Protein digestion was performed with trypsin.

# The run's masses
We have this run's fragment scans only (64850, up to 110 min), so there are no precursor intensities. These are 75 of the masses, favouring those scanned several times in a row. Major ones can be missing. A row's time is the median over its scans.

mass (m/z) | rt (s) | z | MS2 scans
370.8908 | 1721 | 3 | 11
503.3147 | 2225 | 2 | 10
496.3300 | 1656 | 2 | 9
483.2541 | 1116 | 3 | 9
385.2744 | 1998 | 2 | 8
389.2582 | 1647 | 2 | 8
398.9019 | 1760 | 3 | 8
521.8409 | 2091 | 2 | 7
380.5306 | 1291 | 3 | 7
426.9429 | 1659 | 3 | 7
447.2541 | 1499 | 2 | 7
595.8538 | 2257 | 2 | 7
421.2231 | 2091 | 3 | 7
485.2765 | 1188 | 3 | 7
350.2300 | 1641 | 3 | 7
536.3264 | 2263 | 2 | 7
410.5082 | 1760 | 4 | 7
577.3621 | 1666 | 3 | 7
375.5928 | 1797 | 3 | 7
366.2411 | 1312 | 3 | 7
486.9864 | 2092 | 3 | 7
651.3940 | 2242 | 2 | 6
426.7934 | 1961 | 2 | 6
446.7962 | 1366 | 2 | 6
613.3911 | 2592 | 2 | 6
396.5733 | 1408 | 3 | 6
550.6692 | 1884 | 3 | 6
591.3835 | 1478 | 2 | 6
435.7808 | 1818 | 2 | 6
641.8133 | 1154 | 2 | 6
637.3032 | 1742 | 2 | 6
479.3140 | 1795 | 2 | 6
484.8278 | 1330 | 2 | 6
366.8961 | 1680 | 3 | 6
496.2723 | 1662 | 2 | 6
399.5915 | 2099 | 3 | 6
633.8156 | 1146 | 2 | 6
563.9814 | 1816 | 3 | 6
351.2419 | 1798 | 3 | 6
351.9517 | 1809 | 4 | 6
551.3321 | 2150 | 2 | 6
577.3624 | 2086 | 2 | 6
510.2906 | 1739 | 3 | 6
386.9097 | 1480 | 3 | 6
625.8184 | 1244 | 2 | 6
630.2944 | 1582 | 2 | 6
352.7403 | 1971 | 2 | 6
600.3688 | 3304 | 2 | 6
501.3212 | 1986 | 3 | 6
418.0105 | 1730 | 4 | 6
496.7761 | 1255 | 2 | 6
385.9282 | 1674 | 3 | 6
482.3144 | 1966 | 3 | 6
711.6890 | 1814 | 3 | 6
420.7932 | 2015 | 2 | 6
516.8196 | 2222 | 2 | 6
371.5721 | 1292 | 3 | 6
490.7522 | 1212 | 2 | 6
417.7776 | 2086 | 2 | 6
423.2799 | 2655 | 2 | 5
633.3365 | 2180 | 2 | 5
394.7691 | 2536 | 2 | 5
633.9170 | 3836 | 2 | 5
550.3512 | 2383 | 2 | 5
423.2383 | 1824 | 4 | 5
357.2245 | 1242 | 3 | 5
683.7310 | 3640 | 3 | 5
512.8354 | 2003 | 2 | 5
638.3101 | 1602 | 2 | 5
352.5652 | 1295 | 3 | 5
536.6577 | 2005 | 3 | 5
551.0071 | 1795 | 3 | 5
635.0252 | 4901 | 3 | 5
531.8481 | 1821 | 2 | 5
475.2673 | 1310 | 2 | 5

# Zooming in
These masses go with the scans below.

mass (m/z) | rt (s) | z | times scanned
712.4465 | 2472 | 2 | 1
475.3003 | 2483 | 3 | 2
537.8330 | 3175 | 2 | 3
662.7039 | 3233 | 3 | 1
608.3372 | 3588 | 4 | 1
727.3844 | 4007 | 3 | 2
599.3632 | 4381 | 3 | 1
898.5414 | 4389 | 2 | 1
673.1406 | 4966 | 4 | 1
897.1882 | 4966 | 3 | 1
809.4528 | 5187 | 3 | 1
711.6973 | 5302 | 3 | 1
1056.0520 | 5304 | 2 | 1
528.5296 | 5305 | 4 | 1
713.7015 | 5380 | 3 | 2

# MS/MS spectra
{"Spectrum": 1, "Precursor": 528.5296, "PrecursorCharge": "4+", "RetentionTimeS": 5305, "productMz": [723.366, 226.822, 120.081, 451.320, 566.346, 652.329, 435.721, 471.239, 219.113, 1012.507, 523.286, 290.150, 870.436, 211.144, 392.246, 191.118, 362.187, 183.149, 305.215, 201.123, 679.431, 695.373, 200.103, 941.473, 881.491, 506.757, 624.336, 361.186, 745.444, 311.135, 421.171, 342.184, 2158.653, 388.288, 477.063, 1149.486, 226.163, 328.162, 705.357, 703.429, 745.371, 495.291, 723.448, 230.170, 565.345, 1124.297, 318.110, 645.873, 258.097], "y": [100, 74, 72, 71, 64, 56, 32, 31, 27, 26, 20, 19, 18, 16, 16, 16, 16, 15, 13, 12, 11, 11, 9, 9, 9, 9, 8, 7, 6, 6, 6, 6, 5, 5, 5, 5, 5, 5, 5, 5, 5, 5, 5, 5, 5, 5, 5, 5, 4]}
Peak assignments: 120.081 Imm-F, 191.118 int. AF-CO, 219.113 int. AF, 226.163 y1++, 290.150 int. AFA, 305.215 tag ion, 361.186 int. AFAA, 392.246 b1+, 421.171 int. FASD, 451.320 y1+, 495.291 a2+, 523.286 b2+, 566.346 y2+, 624.336 a3+, 652.329 b3+, 679.431 y3+, 695.373 a4+, 705.357 b4-H2O+, 723.366 b4+, 870.436 b5+, 881.491 y5+, 941.473 b6+, 1012.507 b7+
Candidate sequences:
  (+304.21)-SMEAFAAFASDLDK(+304.21) - confident

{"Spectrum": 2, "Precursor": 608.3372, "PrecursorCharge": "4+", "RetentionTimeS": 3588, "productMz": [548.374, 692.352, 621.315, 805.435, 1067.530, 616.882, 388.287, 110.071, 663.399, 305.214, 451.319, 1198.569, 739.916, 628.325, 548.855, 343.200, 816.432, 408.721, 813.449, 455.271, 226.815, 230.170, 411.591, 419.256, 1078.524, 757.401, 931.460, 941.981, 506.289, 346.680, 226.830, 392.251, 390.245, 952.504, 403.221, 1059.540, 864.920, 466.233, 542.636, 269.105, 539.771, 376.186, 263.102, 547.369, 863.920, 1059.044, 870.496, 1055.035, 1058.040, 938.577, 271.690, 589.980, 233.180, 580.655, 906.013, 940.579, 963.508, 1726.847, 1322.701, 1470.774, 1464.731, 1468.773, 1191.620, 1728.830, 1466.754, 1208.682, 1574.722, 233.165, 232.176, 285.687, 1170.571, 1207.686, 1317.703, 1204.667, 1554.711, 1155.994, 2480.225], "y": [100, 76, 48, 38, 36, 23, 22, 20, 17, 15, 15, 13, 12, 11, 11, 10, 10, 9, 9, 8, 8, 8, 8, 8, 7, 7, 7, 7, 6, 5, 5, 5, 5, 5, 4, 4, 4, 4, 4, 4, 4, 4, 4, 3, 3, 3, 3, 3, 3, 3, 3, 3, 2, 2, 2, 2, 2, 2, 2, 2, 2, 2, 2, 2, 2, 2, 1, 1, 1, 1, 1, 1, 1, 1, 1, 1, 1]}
Peak assignments: 110.071 Imm-H, 263.102 int. FD, 269.105 int. MH, 305.214 tag ion, 376.186 int. LFD, 411.591 y5+++, 419.256 b1+, 451.319 y1+, 455.271 y6+++, 506.289 b2+, 542.636 y8+++, 548.374 y2+, 589.980 b10+++, 616.882 y5++, 621.315 b3+, 628.325 b11+++, 663.399 y3+, 692.352 b4+, 739.916 y7++, 805.435 b5+, 813.449 y8++, 816.432 int. DMHK(+304.21), 941.981 b11++, 952.504 b6+, 1067.530 b7+, 1170.571 a8+, 1198.569 b8+
Candidate sequences:
  (+304.21)-NSDALFDMHK(+304.21)DPK(+304.21) - confident

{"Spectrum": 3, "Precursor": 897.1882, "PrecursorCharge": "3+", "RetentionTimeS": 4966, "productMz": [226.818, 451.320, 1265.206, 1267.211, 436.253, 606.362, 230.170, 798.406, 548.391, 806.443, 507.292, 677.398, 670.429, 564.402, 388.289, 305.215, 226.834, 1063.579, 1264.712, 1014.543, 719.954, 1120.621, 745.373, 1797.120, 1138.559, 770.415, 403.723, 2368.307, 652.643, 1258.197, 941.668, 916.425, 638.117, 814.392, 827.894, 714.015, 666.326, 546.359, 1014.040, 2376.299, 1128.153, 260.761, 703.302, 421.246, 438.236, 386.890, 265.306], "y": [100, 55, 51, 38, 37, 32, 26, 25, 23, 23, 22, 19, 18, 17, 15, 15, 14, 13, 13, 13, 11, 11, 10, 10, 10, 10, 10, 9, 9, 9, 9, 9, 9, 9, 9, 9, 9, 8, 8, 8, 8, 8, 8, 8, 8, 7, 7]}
Peak assignments: 305.215 tag ion, 436.253 b1+, 451.320 y1+, 507.292 b2+, 548.391 y4++, 564.402 y2+, 606.362 b3+, 670.429 y6++, 677.398 b4+, 719.954 y7++, 806.443 b5+, 1014.040 b14++, 1014.543 b14++ 13C, 1063.579 b15++, 1138.559 b9+
Candidate sequences:
  (+304.21)-MAVAESGMGIVEDK(+304.21)VIK(+304.21) - confident

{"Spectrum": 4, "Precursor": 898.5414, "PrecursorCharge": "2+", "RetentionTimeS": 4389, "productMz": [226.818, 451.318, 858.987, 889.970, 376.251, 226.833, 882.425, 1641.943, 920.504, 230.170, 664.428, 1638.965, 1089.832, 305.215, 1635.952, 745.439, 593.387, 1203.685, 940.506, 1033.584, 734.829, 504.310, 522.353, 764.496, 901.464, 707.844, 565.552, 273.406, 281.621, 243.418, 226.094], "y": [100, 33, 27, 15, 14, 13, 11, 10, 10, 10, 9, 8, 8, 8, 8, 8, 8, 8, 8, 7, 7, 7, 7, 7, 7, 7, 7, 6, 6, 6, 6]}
Peak assignments: 305.215 tag ion, 376.251 b1+, 451.318 y1+, 504.310 b2+, 522.353 y2+, 593.387 y3+, 664.428 y4+, 920.504 b6+, 1033.584 b7+, 1203.685 b9+
Candidate sequences:
  (+304.21)-AQSVETIVAAAK(+304.21) - confident

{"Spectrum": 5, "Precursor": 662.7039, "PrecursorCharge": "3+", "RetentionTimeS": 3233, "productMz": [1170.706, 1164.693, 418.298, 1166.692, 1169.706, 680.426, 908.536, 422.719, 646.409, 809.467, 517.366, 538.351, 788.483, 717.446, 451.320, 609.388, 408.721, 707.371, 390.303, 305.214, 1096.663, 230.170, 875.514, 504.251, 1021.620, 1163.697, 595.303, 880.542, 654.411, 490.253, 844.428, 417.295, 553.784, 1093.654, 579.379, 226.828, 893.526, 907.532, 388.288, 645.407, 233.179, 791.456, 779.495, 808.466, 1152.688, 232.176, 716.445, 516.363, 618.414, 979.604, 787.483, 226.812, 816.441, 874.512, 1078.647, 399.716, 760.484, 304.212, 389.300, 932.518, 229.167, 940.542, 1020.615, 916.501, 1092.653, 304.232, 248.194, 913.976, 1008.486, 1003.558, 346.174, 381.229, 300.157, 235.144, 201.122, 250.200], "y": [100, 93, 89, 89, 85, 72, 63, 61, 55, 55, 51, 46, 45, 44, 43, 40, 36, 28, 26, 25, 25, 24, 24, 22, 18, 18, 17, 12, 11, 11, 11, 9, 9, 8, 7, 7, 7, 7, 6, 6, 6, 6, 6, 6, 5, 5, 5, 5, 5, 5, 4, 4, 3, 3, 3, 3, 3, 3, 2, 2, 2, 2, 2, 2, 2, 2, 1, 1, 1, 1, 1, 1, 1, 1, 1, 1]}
Peak assignments: 305.214 tag ion, 390.303 a1+, 418.298 b1+, 422.719 b4++, 451.320 y1+, 504.251 b5++, 553.784 b6++, 579.379 y2+, 595.303 b7-H2O++, 680.426 y3+, 707.371 b3+, 779.495 y4+, 816.441 a4+, 844.428 b4+, 880.542 y5+, 979.604 y6+
Candidate sequences:
  (+304.21)-IC(+57.02)EHYVTVTQK(+304.21) - confident
Another precursor seems to contribute: (+304.21)-LVEAASK(+304.21) (2+), giving 517.366 b2+, 538.351 y2+, 609.388 y3+, 646.409 b3+, 717.446 b4+, 788.483 b5+, 809.467 y5+, 875.514 b6+, 908.536 y6+

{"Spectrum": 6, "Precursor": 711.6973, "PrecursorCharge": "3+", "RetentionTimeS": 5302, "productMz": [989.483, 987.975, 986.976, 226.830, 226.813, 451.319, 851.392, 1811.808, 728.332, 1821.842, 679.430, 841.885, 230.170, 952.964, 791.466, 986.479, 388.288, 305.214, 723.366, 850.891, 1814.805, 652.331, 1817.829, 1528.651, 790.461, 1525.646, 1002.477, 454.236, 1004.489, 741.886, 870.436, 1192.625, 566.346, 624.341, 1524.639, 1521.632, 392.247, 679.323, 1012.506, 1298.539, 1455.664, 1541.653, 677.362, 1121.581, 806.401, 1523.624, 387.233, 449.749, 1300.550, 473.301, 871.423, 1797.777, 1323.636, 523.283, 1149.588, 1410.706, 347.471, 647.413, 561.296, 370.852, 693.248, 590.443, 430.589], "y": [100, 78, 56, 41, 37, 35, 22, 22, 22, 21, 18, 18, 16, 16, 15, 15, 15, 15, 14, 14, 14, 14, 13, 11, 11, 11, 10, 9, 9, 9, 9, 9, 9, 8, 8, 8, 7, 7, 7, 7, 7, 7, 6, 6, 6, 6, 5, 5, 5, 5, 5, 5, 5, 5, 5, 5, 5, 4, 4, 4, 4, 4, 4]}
Against scan 1, the neutral mass is about 21.98 Da heavier. The peaks in common include that scan's b2+, b3+, b4+, b5+, b7+, y1+, y2+ and y3+.
Peak assignments: 305.214 tag ion, 392.247 b1+, 451.319 y1+, 523.283 b2+, 561.296 y7++, 566.346 y2+, 624.341 a3+, 652.331 b3+, 679.430 y3+, 723.366 b4+, 870.436 b5+, 871.423 y13++, 1012.506 b7+, 1121.581 y7+, 1192.625 y8+, 1410.706 y10+
Candidate sequences:
  (+304.21)-SMEAFAAFASDLDK(+304.21) with a sodium ion in place of a proton (+21.982 Da) (unlocalised) - probable

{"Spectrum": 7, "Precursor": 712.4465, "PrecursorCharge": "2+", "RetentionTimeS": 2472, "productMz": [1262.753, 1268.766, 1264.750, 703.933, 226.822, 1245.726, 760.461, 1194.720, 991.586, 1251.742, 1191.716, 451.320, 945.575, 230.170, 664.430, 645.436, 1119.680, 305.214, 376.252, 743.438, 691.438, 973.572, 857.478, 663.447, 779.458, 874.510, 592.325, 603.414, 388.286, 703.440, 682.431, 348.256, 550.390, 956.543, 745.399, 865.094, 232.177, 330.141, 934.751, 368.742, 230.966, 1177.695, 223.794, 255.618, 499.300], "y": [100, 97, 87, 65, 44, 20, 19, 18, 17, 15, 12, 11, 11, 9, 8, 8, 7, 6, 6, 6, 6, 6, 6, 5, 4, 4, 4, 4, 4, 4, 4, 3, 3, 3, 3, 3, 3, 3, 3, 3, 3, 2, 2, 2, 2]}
Peak assignments: 305.214 tag ion, 348.256 a1+, 376.252 b1+, 451.320 y1+, 550.390 y2+, 645.436 b3+, 664.430 y3+, 703.440 prec-H2O++, 703.933 prec-NH3++, 743.438 b4-NH3+, 760.461 b4+, 779.458 y4+, 857.478 b5-NH3+, 874.510 b5+, 945.575 a6+, 956.543 b6-NH3+, 973.572 b6+
Candidate sequences:
  (+304.21)-ALRDNVK(+304.21) - confident

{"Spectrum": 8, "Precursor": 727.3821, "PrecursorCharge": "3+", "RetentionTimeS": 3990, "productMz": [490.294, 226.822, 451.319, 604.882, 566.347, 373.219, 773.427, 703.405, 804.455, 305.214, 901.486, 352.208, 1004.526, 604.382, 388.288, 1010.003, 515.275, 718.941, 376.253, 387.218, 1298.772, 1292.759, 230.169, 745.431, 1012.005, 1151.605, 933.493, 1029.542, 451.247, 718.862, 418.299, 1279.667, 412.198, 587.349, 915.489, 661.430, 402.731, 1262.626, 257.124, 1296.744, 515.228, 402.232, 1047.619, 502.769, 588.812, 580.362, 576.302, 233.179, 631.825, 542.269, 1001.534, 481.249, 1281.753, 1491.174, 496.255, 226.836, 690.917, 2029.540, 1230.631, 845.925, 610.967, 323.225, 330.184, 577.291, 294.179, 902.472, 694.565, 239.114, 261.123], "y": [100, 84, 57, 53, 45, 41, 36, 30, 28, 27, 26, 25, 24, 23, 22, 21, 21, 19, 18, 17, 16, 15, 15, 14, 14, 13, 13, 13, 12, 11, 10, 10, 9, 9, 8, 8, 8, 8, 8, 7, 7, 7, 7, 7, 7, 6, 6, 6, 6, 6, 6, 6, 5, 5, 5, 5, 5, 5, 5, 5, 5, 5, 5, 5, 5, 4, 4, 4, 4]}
Peak assignments: 239.114 int. TH, 257.124 int. QQ, 305.214 tag ion, 352.208 y3++, 376.253 b1+, 402.731 y4++, 412.198 int. PWQ, 451.319 y1+, 490.294 b2+, 502.769 y6++, 566.347 y2+, 576.302 y7++, 587.349 b3+, 631.825 y8-NH3++, 703.405 y3+, 745.431 a4+, 773.427 b4+, 804.455 y4+, 845.925 y11++, 901.486 b5+, 915.489 y5-H2O+, 933.493 y5+, 1004.526 y6+, 1029.542 b6+, 1151.605 y7+, 1230.631 b8-NH3+, 1262.626 y8-NH3+, 1279.667 y8+
Candidate sequences:
  (+304.21)-ANPWQQFAETHN(+0.98)K(+304.21) - confident

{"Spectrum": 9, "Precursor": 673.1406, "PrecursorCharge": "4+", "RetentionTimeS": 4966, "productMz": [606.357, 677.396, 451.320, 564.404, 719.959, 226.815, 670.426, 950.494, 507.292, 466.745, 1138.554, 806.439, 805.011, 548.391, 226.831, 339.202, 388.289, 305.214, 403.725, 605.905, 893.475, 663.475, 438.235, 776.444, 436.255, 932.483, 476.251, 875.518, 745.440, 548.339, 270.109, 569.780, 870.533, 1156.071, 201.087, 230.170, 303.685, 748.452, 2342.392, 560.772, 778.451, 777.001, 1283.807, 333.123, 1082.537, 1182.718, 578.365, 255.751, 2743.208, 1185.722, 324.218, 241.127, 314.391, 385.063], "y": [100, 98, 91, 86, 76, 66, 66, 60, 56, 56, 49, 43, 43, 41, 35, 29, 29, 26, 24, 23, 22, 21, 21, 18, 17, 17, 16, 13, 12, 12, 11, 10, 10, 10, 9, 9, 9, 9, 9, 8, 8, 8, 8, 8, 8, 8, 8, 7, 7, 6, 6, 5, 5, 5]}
Same neutral mass as scan 3, at another charge and at about the same time. Recurring here: scan 3's b4+, b5+, b9+, y1+, y2+, y4++, y6++ and y7++.
Peak assignments: 201.087 int. AE, 305.214 tag ion, 333.123 int. SGMG, 436.255 b1+, 451.320 y1+, 507.292 b2+, 548.339 int. DK(+304.21), 548.391 y4++, 564.404 y2+, 578.365 a3+, 605.905 y5++, 606.357 b3+, 663.475 y3+, 670.426 y6++, 677.396 b4+, 719.959 y7++, 776.444 int. VEDK(+304.21), 805.011 y9++, 806.439 b5+, 870.533 y10++, 893.475 b6+, 932.483 b7-H2O+, 950.494 b7+, 1138.554 b9+
Candidate sequences:
  (+304.21)-MAVAESGMGIVEDK(+304.21)VIK(+304.21) - confident

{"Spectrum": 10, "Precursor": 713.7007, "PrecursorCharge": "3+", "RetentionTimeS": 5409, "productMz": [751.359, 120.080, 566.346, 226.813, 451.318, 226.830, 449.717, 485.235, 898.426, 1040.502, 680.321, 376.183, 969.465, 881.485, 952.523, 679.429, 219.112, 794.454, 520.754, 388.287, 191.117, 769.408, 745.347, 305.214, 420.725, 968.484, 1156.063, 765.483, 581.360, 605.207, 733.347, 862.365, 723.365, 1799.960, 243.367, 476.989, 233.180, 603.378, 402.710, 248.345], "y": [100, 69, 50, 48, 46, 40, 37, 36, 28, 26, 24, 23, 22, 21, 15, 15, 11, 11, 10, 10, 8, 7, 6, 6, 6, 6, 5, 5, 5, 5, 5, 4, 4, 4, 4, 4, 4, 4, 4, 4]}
Against scan 1, this peptide measures about 27.99 Da heavier. The peaks in common include scan 1's y1+, y2+, y3+ and y5+. Moved by the same mass: that scan's b3+ to 680.321, b4+ to 751.359, b5+ to 898.426, b6+ to 969.465, b7+ to 1040.502.
Peak assignments: 120.080 Imm-F, 191.117 int. AF-CO, 219.112 int. AF, 305.214 tag ion, 451.318 y1+, 566.346 y2+, 679.429 y3+, 680.321 b3+, 723.365 a4+, 733.347 b4-H2O+, 751.359 b4+, 794.454 y4+, 881.485 y5+, 898.426 b5+, 952.523 y6+, 969.465 b6+, 1040.502 b7+
Candidate sequences:
  (+304.21)-S(+27.99)MEAFAAFASDLDK(+304.21) - probable

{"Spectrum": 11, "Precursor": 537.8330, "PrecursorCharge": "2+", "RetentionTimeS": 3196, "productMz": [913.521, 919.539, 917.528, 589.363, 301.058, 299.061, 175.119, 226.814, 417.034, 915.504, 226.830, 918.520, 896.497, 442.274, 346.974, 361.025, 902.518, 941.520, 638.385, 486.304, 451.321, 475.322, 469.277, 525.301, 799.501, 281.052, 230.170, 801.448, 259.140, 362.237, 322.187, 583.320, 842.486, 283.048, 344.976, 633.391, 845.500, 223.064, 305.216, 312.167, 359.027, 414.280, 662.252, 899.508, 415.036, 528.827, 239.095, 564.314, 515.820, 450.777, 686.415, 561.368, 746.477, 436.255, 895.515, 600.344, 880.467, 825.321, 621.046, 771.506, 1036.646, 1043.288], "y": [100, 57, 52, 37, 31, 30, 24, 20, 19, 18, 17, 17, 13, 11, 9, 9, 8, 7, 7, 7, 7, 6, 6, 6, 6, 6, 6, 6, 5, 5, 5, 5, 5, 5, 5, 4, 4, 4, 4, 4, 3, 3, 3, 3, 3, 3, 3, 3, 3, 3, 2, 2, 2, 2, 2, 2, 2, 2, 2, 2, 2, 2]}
Peak assignments: 175.119 y1+, 259.140 y2-NH3+, 305.216 tag ion, 362.237 b1+, 469.277 y4-NH3+, 475.322 b2+, 486.304 y4+, 528.827 prec-H2O++, 561.368 a3+, 583.320 y5-NH3+, 589.363 b3+, 600.344 y5+, 686.415 b4+, 771.506 a5+, 799.501 b5+
Candidate sequences:
  (+304.21)-GLNPLTR - confident

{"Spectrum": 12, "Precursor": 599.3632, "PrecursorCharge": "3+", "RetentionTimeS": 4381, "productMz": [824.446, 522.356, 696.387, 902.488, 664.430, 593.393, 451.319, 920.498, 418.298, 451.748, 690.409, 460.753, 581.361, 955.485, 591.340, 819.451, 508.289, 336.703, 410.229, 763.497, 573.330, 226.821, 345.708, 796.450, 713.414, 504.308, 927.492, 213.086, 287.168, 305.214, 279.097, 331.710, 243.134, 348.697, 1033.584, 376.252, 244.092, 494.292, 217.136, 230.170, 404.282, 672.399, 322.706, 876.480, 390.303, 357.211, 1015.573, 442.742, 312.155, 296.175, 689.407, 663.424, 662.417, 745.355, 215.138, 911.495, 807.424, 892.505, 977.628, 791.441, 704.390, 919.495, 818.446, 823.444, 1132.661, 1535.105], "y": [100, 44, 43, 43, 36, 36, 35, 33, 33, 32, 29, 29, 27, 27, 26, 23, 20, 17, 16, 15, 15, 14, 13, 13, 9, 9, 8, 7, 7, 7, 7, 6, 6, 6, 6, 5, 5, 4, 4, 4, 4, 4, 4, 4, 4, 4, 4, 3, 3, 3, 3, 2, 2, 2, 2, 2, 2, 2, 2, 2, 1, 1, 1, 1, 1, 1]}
The same neutral mass as scan 4, at another charge and at about the same time. Recurring here: that scan's b1+, b2+, b6+, b7+, y1+, y2+, y3+ and y4+.
Peak assignments: 215.138 int. TI, 305.214 tag ion, 376.252 b1+, 451.319 y1+, 504.308 b2+, 522.356 y2+, 573.330 b3-H2O+, 591.340 b3+, 593.393 y3+, 662.417 a4+, 664.430 y4+, 672.399 b4-H2O+, 690.409 b4+, 763.497 y5+, 819.451 b5+, 892.505 a6+, 902.488 b6-H2O+, 920.498 b6+, 977.628 y7+, 1015.573 b7-H2O+, 1033.584 b7+, 1132.661 b8+
Candidate sequences:
  (+304.21)-AQSVETIVAAAK(+304.21) - confident

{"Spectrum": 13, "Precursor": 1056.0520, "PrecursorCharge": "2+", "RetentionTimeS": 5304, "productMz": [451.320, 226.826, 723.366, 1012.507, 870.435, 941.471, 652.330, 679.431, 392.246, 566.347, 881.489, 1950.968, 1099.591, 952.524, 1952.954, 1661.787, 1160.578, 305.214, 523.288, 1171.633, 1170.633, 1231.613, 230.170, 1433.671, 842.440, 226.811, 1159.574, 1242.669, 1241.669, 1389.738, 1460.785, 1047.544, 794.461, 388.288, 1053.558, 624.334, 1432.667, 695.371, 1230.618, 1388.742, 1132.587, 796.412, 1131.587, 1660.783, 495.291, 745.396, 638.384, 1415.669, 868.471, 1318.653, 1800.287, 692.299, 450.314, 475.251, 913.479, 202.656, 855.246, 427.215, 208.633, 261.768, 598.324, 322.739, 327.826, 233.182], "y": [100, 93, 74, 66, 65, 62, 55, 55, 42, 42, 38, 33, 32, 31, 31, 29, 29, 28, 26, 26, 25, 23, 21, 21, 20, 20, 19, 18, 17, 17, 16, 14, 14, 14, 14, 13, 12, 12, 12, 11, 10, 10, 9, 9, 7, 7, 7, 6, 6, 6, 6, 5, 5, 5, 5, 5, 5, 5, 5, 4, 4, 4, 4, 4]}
The same neutral mass as scan 1, at another charge and at about the same time. Recurring here: scan 1's b4+, b5+, b6+, b7+, y1+, y2+, y3+ and y5+.
Peak assignments: 305.214 tag ion, 392.246 b1+, 451.320 y1+, 495.291 a2+, 523.288 b2+, 566.347 y2+, 624.334 a3+, 652.330 b3+, 679.431 y3+, 695.371 a4+, 723.366 b4+, 794.461 y4+, 842.440 a5+, 870.435 b5+, 881.489 y5+, 913.479 a6+, 941.471 b6+, 952.524 y6+, 1012.507 b7+, 1047.544 prec-NH3++, 1099.591 y7+, 1131.587 a8+, 1132.587 a8+ 13C, 1159.574 b8+, 1170.633 y8+, 1171.633 y8+ 13C, 1230.618 b9+, 1241.669 y9+, 1242.669 y9+ 13C, 1388.742 y10+, 1389.738 y10+ 13C, 1432.667 b11+, 1660.783 b13+
Candidate sequences:
  (+304.21)-SMEAFAAFASDLDK(+304.21) - confident

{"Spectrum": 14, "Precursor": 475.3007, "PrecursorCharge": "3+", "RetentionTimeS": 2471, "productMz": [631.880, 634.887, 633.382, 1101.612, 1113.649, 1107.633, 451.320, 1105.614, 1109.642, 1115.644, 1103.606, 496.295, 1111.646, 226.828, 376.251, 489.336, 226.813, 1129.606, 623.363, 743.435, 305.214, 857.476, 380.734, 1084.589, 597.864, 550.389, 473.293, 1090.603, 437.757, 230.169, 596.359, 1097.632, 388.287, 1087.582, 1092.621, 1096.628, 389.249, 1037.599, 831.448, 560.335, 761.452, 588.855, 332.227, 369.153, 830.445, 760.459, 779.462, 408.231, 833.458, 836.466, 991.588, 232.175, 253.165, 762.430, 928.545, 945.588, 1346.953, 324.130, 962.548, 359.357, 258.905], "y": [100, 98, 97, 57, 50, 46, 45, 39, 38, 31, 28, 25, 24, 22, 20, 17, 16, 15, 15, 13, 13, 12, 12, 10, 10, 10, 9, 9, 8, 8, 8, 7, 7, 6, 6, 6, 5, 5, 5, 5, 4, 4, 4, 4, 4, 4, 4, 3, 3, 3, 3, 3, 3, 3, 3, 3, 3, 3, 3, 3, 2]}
The same neutral mass as scan 7, in a different charge state and at about the same time. Recurring here: that scan's b1+, b4+, y1+, y2+ and y4+.
Peak assignments: 305.214 tag ion, 376.251 b1+, 380.734 b4++, 437.757 b5++, 451.320 y1+, 489.336 b2+, 550.389 y2+, 743.435 b4-NH3+, 760.459 b4+, 761.452 y4-H2O+, 762.430 y4-NH3+, 779.462 y4+, 857.476 b5-NH3+
Candidate sequences:
  (+304.21)-ALRDNVK(+304.21) - probable

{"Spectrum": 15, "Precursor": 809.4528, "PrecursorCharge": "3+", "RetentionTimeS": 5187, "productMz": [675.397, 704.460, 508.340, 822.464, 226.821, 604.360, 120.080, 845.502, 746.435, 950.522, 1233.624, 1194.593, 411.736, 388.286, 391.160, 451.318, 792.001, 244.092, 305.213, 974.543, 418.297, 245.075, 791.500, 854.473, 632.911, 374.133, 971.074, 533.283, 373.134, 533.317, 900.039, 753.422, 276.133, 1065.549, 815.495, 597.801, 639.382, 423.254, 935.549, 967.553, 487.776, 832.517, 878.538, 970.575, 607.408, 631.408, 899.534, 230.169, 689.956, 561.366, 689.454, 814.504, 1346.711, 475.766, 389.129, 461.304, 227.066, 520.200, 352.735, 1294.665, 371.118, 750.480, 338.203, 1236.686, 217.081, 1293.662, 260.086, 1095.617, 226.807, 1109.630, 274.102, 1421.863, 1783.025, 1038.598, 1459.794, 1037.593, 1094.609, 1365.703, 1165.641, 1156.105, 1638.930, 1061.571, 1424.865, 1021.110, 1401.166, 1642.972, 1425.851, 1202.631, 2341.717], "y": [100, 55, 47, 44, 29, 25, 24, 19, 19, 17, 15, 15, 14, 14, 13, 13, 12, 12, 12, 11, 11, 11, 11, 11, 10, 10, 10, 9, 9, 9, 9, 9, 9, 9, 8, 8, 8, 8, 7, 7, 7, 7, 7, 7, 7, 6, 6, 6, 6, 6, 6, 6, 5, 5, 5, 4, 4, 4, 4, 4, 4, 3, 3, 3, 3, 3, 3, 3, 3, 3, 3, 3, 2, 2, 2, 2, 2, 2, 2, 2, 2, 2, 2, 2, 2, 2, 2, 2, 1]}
Peak assignments: 260.086 int. SGD, 274.102 int. ESG, 305.213 tag ion, 389.129 int. ESGD, 418.297 b1+, 451.318 y1+, 475.766 y6-NH3++, 508.340 y2+, 631.408 b3+, 639.382 y3+, 746.435 b4+, 753.422 y4+, 845.502 b5+, 854.473 y5+, 950.522 y6-NH3+, 967.553 y6+, 974.543 b6+, 1061.571 b7+, 1233.624 b9+, 1346.711 b10+, 1459.794 b11+
Candidate sequences:
  (+304.21)-LNVDVESGDLLLTNMGK(+304.21) - confident

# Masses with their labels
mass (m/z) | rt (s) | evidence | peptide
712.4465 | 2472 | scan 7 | (+304.21)-ALRDNVK(+304.21)
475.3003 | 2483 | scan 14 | (+304.21)-ALRDNVK(+304.21)
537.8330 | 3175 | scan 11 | (+304.21)-GLNPLTR
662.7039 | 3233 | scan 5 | (+304.21)-IC(+57.02)EHYVTVTQK(+304.21)
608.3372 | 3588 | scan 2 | (+304.21)-NSDALFDMHK(+304.21)DPK(+304.21)
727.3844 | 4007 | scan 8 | (+304.21)-ANPWQQFAETHN(+0.98)K(+304.21)
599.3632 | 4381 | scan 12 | (+304.21)-AQSVETIVAAAK(+304.21)
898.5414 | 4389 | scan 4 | (+304.21)-AQSVETIVAAAK(+304.21)
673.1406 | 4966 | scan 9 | (+304.21)-MAVAESGMGIVEDK(+304.21)VIK(+304.21)
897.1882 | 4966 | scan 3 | (+304.21)-MAVAESGMGIVEDK(+304.21)VIK(+304.21)
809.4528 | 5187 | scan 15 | (+304.21)-LNVDVESGDLLLTNMGK(+304.21)
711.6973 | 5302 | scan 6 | (+304.21)-SMEAFAAFASDLDK(+304.21) with a sodium ion in place of a proton (+21.982 Da) (unlocalised)
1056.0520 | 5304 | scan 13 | (+304.21)-SMEAFAAFASDLDK(+304.21)
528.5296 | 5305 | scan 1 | (+304.21)-SMEAFAAFASDLDK(+304.21)
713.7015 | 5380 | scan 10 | (+304.21)-S(+27.99)MEAFAAFASDLDK(+304.21)